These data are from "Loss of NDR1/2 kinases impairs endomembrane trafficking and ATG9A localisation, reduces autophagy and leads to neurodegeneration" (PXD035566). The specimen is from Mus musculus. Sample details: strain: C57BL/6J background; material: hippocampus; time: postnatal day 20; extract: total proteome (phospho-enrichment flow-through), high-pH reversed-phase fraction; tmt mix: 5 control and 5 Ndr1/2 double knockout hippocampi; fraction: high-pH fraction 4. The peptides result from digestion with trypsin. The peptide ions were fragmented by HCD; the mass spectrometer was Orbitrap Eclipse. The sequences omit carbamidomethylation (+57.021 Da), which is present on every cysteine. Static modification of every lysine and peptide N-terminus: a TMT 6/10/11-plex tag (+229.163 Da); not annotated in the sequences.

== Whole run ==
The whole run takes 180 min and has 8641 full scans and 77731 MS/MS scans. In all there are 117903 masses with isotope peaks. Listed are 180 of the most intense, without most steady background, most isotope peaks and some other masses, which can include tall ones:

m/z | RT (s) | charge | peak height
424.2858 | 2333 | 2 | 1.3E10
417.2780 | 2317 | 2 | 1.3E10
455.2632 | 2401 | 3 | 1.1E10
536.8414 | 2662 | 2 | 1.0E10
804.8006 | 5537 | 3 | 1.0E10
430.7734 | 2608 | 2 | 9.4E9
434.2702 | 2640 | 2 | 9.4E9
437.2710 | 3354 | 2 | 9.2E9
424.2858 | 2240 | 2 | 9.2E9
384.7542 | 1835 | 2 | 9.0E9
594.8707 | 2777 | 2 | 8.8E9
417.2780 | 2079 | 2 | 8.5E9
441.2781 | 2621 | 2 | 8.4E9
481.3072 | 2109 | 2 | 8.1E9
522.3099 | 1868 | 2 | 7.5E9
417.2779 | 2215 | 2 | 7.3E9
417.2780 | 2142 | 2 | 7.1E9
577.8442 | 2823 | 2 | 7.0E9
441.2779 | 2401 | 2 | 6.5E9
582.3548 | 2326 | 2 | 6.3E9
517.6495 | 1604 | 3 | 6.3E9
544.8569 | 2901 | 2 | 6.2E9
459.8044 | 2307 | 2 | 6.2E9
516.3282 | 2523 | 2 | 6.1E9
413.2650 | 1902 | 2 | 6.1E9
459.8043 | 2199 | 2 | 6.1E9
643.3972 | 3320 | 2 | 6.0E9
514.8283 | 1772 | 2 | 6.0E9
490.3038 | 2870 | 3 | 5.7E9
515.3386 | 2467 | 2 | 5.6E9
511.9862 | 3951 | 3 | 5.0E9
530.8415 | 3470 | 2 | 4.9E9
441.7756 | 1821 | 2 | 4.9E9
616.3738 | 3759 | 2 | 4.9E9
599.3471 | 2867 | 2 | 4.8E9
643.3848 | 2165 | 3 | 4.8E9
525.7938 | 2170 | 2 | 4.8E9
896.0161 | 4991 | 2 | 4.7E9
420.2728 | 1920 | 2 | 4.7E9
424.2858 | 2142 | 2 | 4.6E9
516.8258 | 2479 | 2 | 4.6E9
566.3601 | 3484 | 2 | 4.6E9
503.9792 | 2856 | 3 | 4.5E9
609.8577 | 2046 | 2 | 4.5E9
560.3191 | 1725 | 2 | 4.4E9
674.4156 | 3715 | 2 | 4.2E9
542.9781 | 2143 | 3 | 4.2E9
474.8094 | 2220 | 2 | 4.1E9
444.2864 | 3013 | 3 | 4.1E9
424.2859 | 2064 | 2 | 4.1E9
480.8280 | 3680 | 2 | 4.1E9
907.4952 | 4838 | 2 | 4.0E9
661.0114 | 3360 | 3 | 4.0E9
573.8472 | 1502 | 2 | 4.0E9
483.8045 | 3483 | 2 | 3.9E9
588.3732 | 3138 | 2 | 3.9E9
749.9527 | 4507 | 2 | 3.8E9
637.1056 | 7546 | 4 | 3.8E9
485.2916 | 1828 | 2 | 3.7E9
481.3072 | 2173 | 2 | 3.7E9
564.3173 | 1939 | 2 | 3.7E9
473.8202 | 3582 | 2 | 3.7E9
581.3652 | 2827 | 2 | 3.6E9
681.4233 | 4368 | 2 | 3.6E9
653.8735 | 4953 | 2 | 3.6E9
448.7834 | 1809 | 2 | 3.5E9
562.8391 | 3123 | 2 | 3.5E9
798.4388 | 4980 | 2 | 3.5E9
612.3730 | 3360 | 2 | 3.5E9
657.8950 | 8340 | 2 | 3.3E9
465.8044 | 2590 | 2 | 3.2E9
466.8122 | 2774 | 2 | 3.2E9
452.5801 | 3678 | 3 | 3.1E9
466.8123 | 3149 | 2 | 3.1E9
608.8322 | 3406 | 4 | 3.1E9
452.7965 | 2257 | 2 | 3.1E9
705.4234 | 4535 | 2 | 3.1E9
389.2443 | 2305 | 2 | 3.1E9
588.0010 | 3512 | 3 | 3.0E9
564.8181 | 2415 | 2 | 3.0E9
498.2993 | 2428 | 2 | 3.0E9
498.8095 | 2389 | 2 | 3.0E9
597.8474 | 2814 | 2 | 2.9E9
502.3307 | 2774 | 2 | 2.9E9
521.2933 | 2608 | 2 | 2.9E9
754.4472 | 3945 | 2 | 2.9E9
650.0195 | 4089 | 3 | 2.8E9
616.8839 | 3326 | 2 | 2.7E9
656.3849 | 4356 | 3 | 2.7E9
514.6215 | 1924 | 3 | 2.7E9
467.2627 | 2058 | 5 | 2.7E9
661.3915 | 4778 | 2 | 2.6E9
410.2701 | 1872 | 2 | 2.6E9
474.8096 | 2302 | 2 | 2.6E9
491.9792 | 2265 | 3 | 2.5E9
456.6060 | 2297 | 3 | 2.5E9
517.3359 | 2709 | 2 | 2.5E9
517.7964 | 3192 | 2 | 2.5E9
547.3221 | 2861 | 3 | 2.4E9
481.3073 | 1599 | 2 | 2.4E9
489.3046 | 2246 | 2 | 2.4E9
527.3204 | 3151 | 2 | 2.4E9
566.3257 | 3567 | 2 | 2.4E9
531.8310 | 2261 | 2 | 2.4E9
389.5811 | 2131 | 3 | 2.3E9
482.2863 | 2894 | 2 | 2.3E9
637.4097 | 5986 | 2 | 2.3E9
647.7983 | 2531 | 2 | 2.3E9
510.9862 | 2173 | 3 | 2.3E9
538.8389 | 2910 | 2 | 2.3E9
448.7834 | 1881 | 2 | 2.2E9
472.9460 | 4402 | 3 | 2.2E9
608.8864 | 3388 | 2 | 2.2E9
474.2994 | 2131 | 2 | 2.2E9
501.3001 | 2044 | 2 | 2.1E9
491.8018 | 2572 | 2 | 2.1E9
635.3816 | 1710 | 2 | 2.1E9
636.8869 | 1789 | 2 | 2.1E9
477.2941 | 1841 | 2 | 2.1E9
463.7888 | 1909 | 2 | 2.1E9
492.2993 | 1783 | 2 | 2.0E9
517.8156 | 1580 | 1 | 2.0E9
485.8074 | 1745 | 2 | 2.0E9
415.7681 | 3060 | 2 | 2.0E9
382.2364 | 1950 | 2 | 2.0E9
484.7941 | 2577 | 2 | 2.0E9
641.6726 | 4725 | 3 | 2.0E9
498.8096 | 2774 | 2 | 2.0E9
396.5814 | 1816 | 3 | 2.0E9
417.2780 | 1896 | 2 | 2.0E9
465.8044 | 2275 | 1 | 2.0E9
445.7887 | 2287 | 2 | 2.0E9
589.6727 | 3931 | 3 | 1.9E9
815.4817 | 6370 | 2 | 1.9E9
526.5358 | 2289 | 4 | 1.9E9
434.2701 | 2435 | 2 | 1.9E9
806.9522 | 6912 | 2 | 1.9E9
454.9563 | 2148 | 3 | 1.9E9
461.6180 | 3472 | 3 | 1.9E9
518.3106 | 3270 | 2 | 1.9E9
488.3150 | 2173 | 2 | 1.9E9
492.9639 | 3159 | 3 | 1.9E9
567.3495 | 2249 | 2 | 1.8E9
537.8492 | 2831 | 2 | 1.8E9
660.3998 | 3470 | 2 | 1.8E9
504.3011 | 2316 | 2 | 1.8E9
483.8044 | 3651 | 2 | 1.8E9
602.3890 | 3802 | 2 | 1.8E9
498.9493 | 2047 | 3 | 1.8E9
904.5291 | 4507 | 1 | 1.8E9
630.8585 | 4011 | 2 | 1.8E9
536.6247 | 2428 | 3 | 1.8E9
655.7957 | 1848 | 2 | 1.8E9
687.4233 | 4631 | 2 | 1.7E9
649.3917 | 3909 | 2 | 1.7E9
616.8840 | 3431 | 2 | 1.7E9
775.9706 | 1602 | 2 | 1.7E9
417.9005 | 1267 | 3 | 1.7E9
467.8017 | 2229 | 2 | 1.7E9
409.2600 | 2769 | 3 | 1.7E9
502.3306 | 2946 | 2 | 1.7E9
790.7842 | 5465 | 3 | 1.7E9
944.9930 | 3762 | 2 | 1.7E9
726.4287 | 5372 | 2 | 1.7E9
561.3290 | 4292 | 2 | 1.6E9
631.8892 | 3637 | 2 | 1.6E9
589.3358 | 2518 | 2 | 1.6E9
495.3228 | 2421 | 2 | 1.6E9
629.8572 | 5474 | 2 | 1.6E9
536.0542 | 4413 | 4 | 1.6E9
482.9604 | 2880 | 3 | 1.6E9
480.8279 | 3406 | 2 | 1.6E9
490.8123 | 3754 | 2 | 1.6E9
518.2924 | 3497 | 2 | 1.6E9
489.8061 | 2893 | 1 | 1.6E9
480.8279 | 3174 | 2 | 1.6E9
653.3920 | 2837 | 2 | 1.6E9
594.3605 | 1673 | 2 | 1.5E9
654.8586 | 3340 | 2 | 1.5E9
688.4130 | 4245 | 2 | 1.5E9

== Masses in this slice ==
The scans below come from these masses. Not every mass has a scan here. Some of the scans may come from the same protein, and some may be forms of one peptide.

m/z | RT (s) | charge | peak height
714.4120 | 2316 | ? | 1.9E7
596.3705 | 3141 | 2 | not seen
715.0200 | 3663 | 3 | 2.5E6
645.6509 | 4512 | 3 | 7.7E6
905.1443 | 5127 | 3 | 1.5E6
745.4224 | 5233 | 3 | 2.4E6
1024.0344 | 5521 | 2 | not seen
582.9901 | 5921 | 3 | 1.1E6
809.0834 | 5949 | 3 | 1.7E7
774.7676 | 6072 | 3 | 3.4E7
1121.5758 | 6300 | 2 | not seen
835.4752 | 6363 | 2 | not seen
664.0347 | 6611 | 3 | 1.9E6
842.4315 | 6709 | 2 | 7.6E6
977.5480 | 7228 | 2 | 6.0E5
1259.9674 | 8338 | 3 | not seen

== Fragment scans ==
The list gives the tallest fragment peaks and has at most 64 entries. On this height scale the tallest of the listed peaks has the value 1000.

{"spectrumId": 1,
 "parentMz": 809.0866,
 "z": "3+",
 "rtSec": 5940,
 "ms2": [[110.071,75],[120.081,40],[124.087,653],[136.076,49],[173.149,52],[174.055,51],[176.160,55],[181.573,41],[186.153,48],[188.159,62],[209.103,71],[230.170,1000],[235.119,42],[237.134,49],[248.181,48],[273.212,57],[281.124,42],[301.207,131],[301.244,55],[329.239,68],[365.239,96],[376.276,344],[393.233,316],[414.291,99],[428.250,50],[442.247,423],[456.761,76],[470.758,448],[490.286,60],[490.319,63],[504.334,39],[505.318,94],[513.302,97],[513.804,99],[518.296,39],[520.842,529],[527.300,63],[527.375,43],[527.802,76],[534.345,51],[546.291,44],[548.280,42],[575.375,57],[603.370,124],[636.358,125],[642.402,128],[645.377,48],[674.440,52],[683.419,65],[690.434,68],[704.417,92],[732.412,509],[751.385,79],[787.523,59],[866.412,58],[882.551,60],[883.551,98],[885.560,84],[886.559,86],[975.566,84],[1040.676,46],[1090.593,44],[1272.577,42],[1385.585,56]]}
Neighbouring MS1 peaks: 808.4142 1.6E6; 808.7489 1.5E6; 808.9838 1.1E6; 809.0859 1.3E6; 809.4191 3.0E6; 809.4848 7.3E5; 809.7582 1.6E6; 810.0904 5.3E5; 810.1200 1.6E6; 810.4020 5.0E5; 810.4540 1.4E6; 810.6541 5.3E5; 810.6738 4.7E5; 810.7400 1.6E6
Best hit: VGCFDPYSDDPRLGIQK (strong, 90%)
Protein: Lethal(2) giant larvae protein homolog 1 (Llgl1, Q80Y17)
Assigned peaks:
* 230.17 = cleaved tag
* 520.84 = y7^2+
* 376.28 = y1
* 329.24 = b1
* 787.52 = y5
* 1385.59 = b10
* 301.24 = a1
* 674.44 = y4
* 136.08 = immonium Y
* 1040.68 = y7
* 546.29 = b3
* 120.08 = immonium F
* 504.33 = y2
* 518.30 = a3

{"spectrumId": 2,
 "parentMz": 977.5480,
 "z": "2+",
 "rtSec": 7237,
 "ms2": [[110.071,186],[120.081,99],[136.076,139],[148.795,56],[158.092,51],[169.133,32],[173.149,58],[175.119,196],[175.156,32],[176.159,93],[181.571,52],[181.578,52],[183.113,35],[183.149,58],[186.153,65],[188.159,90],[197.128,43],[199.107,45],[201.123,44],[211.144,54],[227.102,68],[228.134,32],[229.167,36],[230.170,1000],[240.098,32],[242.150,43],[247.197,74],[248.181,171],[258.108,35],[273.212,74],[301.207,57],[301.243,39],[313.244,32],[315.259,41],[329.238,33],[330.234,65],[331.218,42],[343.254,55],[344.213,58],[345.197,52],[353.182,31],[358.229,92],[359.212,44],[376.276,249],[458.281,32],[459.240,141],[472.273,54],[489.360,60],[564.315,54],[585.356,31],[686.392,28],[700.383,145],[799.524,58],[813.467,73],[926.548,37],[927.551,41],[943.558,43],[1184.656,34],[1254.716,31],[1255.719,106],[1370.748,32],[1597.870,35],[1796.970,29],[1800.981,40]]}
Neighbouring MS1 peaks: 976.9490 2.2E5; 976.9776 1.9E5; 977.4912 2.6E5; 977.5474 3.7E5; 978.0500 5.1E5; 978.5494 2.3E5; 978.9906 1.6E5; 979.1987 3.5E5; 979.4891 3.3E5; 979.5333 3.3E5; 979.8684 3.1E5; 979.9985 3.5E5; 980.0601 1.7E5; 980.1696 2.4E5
Best hit: QNLDLLEQLQVANAR (very strong, 99%)
Protein: TBC1 domain family member 1 (Tbc1d1, Q60949)
Assigned peaks:
* 230.17 = cleaved tag
* 175.12 = y1
* 700.38 = b4
* 358.23 = b1
* 813.47 = b5
* 330.23 = a1
* 472.27 = b2
* 158.09 = y1-17
* 927.55 = b6 M+1
* 926.55 = b6
* 585.36 = b3
* 1254.72 = y11

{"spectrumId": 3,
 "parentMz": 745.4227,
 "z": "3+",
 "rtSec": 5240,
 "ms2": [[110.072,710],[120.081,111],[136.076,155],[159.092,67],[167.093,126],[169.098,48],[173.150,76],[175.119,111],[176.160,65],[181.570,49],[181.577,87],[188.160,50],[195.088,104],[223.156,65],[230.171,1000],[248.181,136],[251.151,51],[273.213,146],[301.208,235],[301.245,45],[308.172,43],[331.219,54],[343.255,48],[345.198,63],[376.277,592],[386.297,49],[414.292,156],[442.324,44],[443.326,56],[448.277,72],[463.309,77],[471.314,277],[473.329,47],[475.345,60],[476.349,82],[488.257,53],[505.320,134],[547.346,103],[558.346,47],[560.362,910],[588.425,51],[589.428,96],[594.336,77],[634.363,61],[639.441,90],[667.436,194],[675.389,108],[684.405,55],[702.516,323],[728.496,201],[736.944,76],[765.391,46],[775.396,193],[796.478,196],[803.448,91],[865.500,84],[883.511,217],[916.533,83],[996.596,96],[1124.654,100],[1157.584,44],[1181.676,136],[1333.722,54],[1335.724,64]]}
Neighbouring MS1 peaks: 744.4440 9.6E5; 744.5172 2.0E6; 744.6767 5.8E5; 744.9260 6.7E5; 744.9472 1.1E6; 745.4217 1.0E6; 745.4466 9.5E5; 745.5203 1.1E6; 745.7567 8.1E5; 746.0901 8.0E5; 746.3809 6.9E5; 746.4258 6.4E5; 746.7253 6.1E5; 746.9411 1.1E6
Best hit: ALGPVESLQGHLQDPSK (very strong, 99%)
Protein: Lethal(2) giant larvae protein homolog 1 (Llgl1, Q80Y17)
Assigned peaks:
* 230.17 = cleaved tag
* 560.36 = y3
* 110.07 = immonium H
* 376.28 = y1
* 471.31 = b3
* 301.21 = b1
* 883.51 = b7
* 796.48 = b6
* 667.44 = b5
* 414.29 = b2
* 273.21 = a1
* 1181.68 = b10
* 167.09 = internal GH-28
* 675.39 = y4
* 195.09 = internal GH
* 1124.65 = b9
* 996.60 = b8
* 803.45 = y5
* 639.44 = a5
* 865.50 = b7-18
* 916.53 = y6
* 463.31 = y2
* 223.16 = y2-18^2+
* 251.15 = internal HL
* 386.30 = a2
* 308.17 = internal GHL

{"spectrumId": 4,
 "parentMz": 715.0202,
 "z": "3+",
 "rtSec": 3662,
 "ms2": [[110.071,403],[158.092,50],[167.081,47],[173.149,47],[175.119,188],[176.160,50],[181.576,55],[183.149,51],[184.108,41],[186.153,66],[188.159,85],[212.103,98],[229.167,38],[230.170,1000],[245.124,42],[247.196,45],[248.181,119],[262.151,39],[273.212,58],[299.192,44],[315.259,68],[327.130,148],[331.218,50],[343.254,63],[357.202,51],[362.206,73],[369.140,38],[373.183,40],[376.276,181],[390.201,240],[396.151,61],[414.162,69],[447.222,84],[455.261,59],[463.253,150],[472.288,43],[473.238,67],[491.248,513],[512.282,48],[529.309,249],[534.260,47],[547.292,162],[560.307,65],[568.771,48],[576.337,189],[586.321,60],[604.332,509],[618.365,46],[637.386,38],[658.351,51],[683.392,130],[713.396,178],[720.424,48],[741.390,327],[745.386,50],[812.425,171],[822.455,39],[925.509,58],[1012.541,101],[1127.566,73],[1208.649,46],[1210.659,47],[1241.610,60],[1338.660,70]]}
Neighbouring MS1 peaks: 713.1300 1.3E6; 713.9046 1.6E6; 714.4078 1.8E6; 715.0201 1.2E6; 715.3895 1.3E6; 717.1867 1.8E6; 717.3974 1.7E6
Best hit: CTLHPNDSLAM[+15.9949]EGPLSR (very strong, 99%)
Protein: Lethal(2) giant larvae protein homolog 1 (Llgl1, Q80Y17)
Assigned peaks:
* 230.17 = cleaved tag
* 491.25 = b2
* 604.33 = b3
* 110.07 = immonium H
* 741.39 = b4
* 529.31 = y5
* 390.20 = b1
* 576.34 = a3
* 175.12 = y1
* 713.40 = a4
* 812.43 = y8-64
* 463.25 = a2
* 327.13 = internal PND
* 1012.54 = y10-64
* 212.10 = internal PN
* 1127.57 = y11-64
* 362.21 = a1
* 1338.66 = b10
* 414.16 = internal PNDS
* 473.24 = b2-18
* 586.32 = b3-18
* 1241.61 = y12-64
* 455.26 = y4-17
* 925.51 = y9-64
* 658.35 = y6
* 158.09 = y1-17
* 568.77 = b8-18^2+
* 512.28 = y5-17
* 534.26 = b7^2+
* 472.29 = y4
* 245.12 = y2-17
* 184.11 = internal PN-28
* 262.15 = y2

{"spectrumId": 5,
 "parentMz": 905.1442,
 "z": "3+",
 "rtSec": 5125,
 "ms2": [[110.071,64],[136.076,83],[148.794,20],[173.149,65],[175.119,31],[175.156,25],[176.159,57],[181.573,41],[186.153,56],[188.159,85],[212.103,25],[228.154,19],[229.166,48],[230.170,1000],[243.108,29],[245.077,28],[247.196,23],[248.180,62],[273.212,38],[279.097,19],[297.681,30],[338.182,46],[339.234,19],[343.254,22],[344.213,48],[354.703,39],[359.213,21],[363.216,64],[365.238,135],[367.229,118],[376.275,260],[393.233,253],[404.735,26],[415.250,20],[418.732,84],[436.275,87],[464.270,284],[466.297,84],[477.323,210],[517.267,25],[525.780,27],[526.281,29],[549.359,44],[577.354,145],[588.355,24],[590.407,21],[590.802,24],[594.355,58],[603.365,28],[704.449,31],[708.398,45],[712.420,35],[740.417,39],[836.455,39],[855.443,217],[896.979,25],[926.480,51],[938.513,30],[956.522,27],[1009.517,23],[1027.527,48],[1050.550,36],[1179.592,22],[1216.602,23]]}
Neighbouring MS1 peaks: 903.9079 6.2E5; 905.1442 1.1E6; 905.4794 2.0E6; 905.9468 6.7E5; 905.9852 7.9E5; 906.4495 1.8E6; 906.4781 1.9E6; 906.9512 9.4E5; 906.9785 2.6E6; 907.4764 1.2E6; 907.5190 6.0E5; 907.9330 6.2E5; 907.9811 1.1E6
Best hit: HVQNQVDEVIDVM[+15.9949]QENITK (very strong, 99%)
Protein: Vesicle-associated membrane protein 4 (Vamp4, O70480)
Assigned peaks:
* 230.17 = cleaved tag
* 376.28 = y1
* 477.32 = y2
* 367.23 = b1
* 418.73 = b5^2+
* 466.30 = b2
* 110.07 = immonium H
* 594.36 = b3
* 344.21 = y4-17^2+
* 708.40 = b4
* 354.70 = b4^2+
* 836.46 = b5
* 1050.55 = b7
* 704.45 = y4
* 297.68 = b3^2+
* 526.28 = b7^2+ M+1
* 525.78 = b7^2+
* 517.27 = b7-17^2+
* 1179.59 = b8
* 590.41 = y3
* 339.23 = a1

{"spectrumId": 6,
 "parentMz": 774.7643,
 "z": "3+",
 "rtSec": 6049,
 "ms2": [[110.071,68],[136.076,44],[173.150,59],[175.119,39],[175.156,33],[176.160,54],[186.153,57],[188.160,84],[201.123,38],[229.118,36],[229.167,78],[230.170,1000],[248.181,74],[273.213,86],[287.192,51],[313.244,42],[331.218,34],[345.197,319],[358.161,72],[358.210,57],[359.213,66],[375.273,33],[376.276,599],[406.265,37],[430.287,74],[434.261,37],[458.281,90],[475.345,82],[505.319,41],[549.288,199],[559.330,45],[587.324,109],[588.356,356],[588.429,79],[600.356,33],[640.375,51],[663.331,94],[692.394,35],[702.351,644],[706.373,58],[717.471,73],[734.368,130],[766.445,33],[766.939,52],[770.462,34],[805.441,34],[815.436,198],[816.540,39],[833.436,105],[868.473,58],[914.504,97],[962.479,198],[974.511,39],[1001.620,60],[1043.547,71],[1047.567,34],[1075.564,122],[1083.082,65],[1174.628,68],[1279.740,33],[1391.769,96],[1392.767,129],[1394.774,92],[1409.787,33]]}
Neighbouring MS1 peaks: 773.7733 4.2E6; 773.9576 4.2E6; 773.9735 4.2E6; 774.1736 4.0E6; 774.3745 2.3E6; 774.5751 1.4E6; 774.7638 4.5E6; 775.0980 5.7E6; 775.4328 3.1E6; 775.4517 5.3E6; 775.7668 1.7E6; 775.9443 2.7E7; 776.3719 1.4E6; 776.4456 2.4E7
Best hit: DLEDIVEGGGYKPDK (very strong, 99%)
Protein: CD99 antigen-like protein 2 (Cd99l2, Q8BIF0)
Assigned peaks:
* 230.17 = cleaved tag
* 702.35 = b4
* 376.28 = y1
* 588.36 = y3
* 345.20 = b1
* 815.44 = b5
* 1392.77 = y9-17 M+1
* 587.32 = b3
* 914.50 = b6
* 1391.77 = y9-17
* 458.28 = b2
* 430.29 = a2
* 358.16 = internal LED
* 1043.55 = b7
* 640.38 = y8^2+
* 559.33 = a3
* 136.08 = immonium Y
* 201.12 = internal DI-28
* 229.12 = internal DI
* 1279.74 = y8

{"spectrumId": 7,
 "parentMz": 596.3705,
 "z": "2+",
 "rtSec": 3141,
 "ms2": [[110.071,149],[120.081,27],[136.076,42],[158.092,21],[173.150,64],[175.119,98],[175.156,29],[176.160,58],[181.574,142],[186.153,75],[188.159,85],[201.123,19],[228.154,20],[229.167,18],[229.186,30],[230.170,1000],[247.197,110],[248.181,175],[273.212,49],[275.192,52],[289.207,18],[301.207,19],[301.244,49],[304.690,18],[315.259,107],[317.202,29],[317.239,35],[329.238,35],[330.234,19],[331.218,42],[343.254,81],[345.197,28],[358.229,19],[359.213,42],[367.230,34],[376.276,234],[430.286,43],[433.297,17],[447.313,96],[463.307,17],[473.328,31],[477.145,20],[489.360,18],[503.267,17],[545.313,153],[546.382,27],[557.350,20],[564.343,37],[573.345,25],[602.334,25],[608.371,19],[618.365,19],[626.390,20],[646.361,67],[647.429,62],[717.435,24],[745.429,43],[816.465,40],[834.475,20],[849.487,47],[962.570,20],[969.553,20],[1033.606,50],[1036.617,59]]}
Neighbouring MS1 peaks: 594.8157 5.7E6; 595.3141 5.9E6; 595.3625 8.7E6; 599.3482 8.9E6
Best hit: ISDTVAK (very strong, 99%)
Protein: DNA-directed RNA polymerase II subunit GRINL1A (Polr2m, Q6P6I6)
Assigned peaks:
* 230.17 = cleaved tag
* 376.28 = y1
* 545.31 = b3
* 315.26 = a1
* 447.31 = y2
* 343.25 = b1
* 646.36 = b4
* 647.43 = y4
* 849.49 = y6
* 430.29 = b2
* 745.43 = b5
* 816.47 = b6
* 546.38 = y3
* 717.44 = a5
* 618.37 = a4

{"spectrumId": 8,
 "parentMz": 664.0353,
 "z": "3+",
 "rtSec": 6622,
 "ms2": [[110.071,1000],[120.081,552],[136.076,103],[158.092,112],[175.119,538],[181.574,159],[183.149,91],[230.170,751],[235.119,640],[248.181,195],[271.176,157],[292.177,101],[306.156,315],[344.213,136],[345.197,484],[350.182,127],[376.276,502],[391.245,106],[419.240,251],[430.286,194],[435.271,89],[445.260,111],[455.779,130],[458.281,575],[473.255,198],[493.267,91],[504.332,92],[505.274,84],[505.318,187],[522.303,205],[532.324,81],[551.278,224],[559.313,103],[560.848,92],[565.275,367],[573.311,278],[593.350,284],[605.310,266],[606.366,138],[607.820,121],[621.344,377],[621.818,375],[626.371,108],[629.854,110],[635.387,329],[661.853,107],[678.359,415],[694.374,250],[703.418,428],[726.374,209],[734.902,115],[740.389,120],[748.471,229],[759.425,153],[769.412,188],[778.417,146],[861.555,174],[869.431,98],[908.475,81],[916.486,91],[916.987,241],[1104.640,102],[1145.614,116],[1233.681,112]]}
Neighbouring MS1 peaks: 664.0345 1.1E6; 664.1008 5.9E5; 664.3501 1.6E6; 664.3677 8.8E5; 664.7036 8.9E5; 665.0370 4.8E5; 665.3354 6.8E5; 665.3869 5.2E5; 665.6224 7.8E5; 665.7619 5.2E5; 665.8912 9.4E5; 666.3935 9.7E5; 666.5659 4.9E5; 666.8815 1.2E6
Best hit: NEQRENELIISFLR (very strong, 99%)
Protein: TBC1 domain family member 1 (Tbc1d1, Q60949)
Assigned peaks:
* 230.17 = cleaved tag
* 120.08 = immonium F
* 175.12 = y1
* 678.36 = b9^2+
* 621.82 = b8^2+
* 565.28 = b7^2+
* 635.39 = y5
* 748.47 = y6
* 522.30 = y4
* 473.26 = b2
* 769.41 = b11-18^2+
* 861.56 = y7
* 271.18 = y2-17
* 759.43 = y12^2+
* 778.42 = b11^2+
* 344.21 = b1
* 740.39 = b4-17
* 734.90 = b10^2+
* 158.09 = y1-17
* 1233.68 = y10
* 445.26 = a2
* 1104.64 = y9
* 869.43 = b5-17
* 435.27 = y3
* 505.27 = y4-17

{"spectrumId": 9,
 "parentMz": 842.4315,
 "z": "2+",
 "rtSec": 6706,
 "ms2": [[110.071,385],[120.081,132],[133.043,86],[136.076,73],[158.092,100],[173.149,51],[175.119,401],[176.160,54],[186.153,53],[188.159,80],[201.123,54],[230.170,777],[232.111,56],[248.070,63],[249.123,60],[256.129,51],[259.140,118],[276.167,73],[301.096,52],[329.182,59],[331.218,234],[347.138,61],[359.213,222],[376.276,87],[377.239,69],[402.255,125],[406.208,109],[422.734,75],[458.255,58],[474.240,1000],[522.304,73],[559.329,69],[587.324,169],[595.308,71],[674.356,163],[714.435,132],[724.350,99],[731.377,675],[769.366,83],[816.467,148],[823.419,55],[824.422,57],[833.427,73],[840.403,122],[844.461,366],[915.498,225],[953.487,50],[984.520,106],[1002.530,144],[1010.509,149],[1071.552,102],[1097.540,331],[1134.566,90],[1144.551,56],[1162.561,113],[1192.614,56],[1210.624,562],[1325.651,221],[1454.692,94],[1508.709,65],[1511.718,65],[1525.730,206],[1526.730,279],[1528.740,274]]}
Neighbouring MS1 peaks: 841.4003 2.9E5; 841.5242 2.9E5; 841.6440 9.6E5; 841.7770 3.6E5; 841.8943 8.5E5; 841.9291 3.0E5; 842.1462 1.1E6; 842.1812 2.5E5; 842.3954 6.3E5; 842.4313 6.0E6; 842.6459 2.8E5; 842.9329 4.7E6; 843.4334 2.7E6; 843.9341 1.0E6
Best hit: EDISGIASCVFTR (very strong, 99%)
Protein: Lethal(2) giant larvae protein homolog 1 (Llgl1, Q80Y17)
Assigned peaks:
* 474.24 = b2
* 230.17 = cleaved tag
* 731.38 = b5
* 1210.62 = y11
* 175.12 = y1
* 844.46 = b6
* 1097.54 = y10
* 331.22 = a1
* 915.50 = b7
* 359.21 = b1
* 1325.65 = y12
* 587.32 = b3
* 674.36 = b4
* 1010.51 = y9
* 816.47 = a6
* 1002.53 = b8
* 120.08 = immonium F
* 840.40 = y7
* 259.14 = y2-17
* 1162.56 = b9
* 406.21 = y3-17
* 984.52 = b8-18
* 158.09 = y1-17
* 1134.57 = a9
* 133.04 = immonium C(cam)
* 769.37 = y6
* 276.17 = y2
* 833.43 = parent-18^2+
* 522.30 = y4
* 559.33 = a3
* 248.07 = internal SC
* 347.14 = internal SCV
* 249.12 = internal FT
* 329.18 = internal SGIA
* 1192.61 = y11-18
* 1144.55 = b9-18
* 201.12 = internal IS
* 953.49 = y8

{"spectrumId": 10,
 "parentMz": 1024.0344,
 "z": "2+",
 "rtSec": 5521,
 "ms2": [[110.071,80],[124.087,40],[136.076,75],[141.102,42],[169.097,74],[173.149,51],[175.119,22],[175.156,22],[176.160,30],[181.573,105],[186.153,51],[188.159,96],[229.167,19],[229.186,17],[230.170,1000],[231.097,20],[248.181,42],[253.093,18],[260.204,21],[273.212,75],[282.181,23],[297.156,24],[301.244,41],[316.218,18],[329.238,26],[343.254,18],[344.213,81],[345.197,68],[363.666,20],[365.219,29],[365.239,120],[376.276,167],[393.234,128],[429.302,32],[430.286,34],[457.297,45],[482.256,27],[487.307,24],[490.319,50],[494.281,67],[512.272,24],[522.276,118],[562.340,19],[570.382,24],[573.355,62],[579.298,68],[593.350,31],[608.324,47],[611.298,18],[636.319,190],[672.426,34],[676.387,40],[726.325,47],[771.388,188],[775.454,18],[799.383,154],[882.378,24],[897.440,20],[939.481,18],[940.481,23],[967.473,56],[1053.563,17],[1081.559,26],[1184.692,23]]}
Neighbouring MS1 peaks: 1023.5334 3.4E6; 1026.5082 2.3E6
Best hit: none found

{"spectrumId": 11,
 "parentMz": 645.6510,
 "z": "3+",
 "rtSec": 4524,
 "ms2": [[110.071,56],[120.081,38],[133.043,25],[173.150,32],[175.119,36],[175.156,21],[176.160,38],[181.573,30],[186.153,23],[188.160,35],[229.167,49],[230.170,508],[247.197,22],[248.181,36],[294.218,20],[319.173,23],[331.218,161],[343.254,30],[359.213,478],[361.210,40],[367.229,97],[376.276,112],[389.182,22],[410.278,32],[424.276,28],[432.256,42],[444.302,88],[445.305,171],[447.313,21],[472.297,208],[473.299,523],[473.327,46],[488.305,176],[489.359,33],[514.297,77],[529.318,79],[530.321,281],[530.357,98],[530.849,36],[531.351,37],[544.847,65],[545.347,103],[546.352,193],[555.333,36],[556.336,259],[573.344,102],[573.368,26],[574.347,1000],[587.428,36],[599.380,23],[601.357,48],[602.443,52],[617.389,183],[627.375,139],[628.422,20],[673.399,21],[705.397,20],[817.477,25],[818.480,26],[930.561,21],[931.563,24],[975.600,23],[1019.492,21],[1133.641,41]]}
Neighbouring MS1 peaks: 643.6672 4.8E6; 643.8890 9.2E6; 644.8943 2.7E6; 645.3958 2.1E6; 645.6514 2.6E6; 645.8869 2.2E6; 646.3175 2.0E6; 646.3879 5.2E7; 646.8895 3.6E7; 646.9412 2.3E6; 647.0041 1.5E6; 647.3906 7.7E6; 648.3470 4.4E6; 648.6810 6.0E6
Best hit: HFICEGCEQLLSGR (strong, 90%)
Protein: LIM and cysteine-rich domains protein 1 (Lmcd1, Q8VEE1)
Assigned peaks:
* 230.17 = cleaved tag
* 627.38 = b3
* 367.23 = b1
* 514.30 = b2
* 110.07 = immonium H
* 432.26 = y4
* 120.08 = immonium F
* 175.12 = y1
* 133.04 = immonium C(cam)
* 319.17 = y3
* 1019.49 = y9
* 673.40 = y6

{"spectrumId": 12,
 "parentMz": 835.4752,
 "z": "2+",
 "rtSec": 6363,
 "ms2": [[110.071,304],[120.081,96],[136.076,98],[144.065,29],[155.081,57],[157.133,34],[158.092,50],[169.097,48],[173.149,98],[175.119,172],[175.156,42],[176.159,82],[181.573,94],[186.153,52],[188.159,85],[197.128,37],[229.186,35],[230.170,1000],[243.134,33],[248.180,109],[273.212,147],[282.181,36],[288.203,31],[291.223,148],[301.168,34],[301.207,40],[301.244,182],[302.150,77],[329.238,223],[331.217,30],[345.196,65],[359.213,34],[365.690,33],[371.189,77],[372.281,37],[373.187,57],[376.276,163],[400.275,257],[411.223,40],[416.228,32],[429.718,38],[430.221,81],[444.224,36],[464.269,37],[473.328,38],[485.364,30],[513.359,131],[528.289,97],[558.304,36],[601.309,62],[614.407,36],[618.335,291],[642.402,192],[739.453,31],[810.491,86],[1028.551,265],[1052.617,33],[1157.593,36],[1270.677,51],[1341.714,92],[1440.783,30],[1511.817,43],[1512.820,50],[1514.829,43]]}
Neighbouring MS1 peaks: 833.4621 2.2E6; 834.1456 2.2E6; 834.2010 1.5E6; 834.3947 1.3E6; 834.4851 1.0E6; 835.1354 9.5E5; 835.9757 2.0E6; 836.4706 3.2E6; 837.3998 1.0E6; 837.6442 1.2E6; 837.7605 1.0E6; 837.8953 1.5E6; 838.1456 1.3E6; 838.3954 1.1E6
Best hit: VALEPALEPGFAAR (very strong, 99%)
Protein: Protein phosphatase 1 regulatory subunit 3E (Ppp1r3e, Q8BRJ4)
Assigned peaks:
* 230.17 = cleaved tag
* 618.34 = y6
* 1028.55 = y10
* 400.28 = b2
* 329.24 = b1
* 642.40 = b4
* 301.24 = a1
* 175.12 = y1
* 513.36 = b3
* 120.08 = immonium F
* 1341.71 = y13
* 810.49 = b6
* 302.15 = internal PGF
* 601.31 = y6-17
* 373.19 = internal PGFA
* 1270.68 = y12
* 158.09 = y1-17
* 411.22 = internal ALEP
* 372.28 = a2
* 282.18 = internal PAL
* 444.22 = internal PGFAA
* 614.41 = a4
* 1157.59 = y11
* 1052.62 = b8
* 739.45 = b5
* 485.36 = a3

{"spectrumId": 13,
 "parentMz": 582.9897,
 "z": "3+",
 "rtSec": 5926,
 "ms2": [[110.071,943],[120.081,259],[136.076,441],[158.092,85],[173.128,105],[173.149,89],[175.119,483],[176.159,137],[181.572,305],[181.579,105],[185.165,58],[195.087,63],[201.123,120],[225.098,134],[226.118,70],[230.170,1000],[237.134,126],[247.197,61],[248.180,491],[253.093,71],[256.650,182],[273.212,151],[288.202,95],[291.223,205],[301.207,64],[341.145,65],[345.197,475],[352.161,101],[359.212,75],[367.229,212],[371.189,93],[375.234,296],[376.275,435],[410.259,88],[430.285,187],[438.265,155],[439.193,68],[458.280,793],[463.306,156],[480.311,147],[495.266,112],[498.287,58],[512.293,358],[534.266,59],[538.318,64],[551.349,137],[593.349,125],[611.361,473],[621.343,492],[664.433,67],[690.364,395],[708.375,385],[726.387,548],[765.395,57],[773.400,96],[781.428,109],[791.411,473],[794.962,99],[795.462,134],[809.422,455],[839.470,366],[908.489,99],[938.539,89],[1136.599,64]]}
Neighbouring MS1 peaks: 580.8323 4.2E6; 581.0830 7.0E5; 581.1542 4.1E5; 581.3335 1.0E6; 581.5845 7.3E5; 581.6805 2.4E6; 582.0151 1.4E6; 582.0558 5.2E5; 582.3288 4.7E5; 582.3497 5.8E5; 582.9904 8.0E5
Best hit: DLYSTVIDVHSLR (very strong, 99%)
Protein: Transmembrane protein 200C (Tmem200c, J3QK46)
Assigned peaks:
* 230.17 = cleaved tag
* 110.07 = immonium H
* 458.28 = b2
* 726.39 = y6
* 621.34 = b3
* 175.12 = y1
* 345.20 = b1
* 611.36 = y5
* 791.41 = b5-18
* 809.42 = b5
* 136.08 = immonium Y
* 690.36 = b4-18
* 708.38 = b4
* 839.47 = y7
* 512.29 = y4
* 375.23 = y3
* 430.29 = a2
* 256.65 = y4^2+
* 225.10 = internal HS
* 237.13 = internal VH
* 593.35 = a3
* 201.12 = internal TV
* 495.27 = y4-17
* 781.43 = a5
* 173.13 = internal TV-28
* 352.16 = internal DVH
* 908.49 = b6
* 288.20 = y2
* 938.54 = y8
* 158.09 = y1-17
* 439.19 = internal DVHS
* 1136.60 = b8

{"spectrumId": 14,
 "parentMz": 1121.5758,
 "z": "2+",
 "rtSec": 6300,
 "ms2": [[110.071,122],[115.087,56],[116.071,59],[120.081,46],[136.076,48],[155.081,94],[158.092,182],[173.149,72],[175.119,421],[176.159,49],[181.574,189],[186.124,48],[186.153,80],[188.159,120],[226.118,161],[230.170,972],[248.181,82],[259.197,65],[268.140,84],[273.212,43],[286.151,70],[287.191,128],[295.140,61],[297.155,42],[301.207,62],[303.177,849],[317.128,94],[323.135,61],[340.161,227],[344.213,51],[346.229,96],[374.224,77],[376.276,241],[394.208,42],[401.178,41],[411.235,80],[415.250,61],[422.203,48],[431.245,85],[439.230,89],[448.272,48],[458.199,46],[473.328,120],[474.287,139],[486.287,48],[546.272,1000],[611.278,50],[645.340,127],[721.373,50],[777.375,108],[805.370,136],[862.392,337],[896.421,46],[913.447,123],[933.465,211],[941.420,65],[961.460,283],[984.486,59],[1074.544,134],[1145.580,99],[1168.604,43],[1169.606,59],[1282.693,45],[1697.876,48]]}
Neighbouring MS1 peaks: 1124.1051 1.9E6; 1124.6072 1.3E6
Best hit: GSGDVCGVLALAPGANVGDGAR (very strong, 99%)
Protein: Probable N-acetyltransferase 14 (Nat14, Q8BVG8)
Assigned peaks:
* 546.27 = b4
* 230.17 = cleaved tag
* 303.18 = y3
* 175.12 = y1
* 862.39 = b7
* 961.46 = b8
* 340.16 = internal PGAN
* 933.47 = a8
* 158.09 = y1-17
* 226.12 = internal APG
* 805.37 = b6
* 1074.54 = b9
* 287.19 = b1
* 645.34 = b5
* 913.45 = y10
* 777.38 = a6
* 1145.58 = b10
* 346.23 = a2
* 155.08 = internal PG
* 317.13 = internal VCG
* 439.23 = internal PGANV
* 431.25 = b3
* 374.22 = b2
* 286.15 = y3-17
* 259.20 = a1
* 984.49 = y11
* 1169.61 = y13 M+1
* 896.42 = y10-17
* 458.20 = y5-17
* 1168.60 = y13
* 297.16 = internal APGA
* 401.18 = y4-17

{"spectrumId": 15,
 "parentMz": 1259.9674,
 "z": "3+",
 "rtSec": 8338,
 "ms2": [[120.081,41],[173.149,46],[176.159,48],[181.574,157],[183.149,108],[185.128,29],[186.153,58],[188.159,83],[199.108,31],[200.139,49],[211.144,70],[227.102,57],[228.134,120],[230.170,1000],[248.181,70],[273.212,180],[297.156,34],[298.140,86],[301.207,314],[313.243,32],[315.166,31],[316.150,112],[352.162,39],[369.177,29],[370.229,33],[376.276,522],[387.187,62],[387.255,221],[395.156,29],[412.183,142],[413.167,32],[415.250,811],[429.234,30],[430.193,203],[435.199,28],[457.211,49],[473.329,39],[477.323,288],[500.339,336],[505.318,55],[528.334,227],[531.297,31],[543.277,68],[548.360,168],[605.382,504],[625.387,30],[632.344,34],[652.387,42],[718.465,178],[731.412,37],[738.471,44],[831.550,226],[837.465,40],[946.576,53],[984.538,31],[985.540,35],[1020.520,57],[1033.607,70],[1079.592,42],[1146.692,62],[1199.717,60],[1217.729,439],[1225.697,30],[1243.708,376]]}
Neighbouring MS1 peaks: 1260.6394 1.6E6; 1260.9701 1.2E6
Best hit: unassigned

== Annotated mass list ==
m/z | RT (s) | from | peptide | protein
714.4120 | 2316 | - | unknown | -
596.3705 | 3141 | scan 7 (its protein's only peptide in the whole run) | ISDTVAK | Polr2m (rests on one peptide)
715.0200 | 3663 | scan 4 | CTLHPNDSLAM[+15.9949]EGPLSR | Llgl1
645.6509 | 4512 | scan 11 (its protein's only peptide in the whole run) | HFICEGCEQLLSGR | Lmcd1 (rests on one peptide)
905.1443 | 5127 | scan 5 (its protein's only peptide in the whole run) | HVQNQVDEVIDVM[+15.9949]QENITK | Vamp4 (rests on one peptide)
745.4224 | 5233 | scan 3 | ALGPVESLQGHLQDPSK | Llgl1
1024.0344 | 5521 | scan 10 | unknown | -
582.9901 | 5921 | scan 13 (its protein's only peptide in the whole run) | DLYSTVIDVHSLR | Tmem200c (rests on one peptide)
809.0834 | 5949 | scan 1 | VGCFDPYSDDPRLGIQK | Llgl1
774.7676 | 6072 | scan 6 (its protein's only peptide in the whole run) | DLEDIVEGGGYKPDK | Cd99l2 (rests on one peptide)
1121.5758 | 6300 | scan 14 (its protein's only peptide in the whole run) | GSGDVCGVLALAPGANVGDGAR | Nat14 (rests on one peptide)
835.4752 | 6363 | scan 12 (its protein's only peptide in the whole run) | VALEPALEPGFAAR | Ppp1r3e (rests on one peptide)
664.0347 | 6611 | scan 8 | NEQRENELIISFLR | Tbc1d1
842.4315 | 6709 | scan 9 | EDISGIASCVFTR | Llgl1
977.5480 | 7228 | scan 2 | QNLDLLEQLQVANAR | Tbc1d1
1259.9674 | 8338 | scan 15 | unknown | -

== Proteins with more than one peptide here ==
- Scans 1, 3, 4 and 9: 4 peptides of Lethal(2) giant larvae protein homolog 1 (Llgl1, Q80Y17). These scans cover residues 193-209, 502-518, 635-651 and 906-918 of its 1036 residues.
- Scans 2 and 8: 2 peptides of TBC1 domain family member 1 (Tbc1d1, Q60949). These scans cover residues 434-447 and 1180-1194 of its 1255 residues.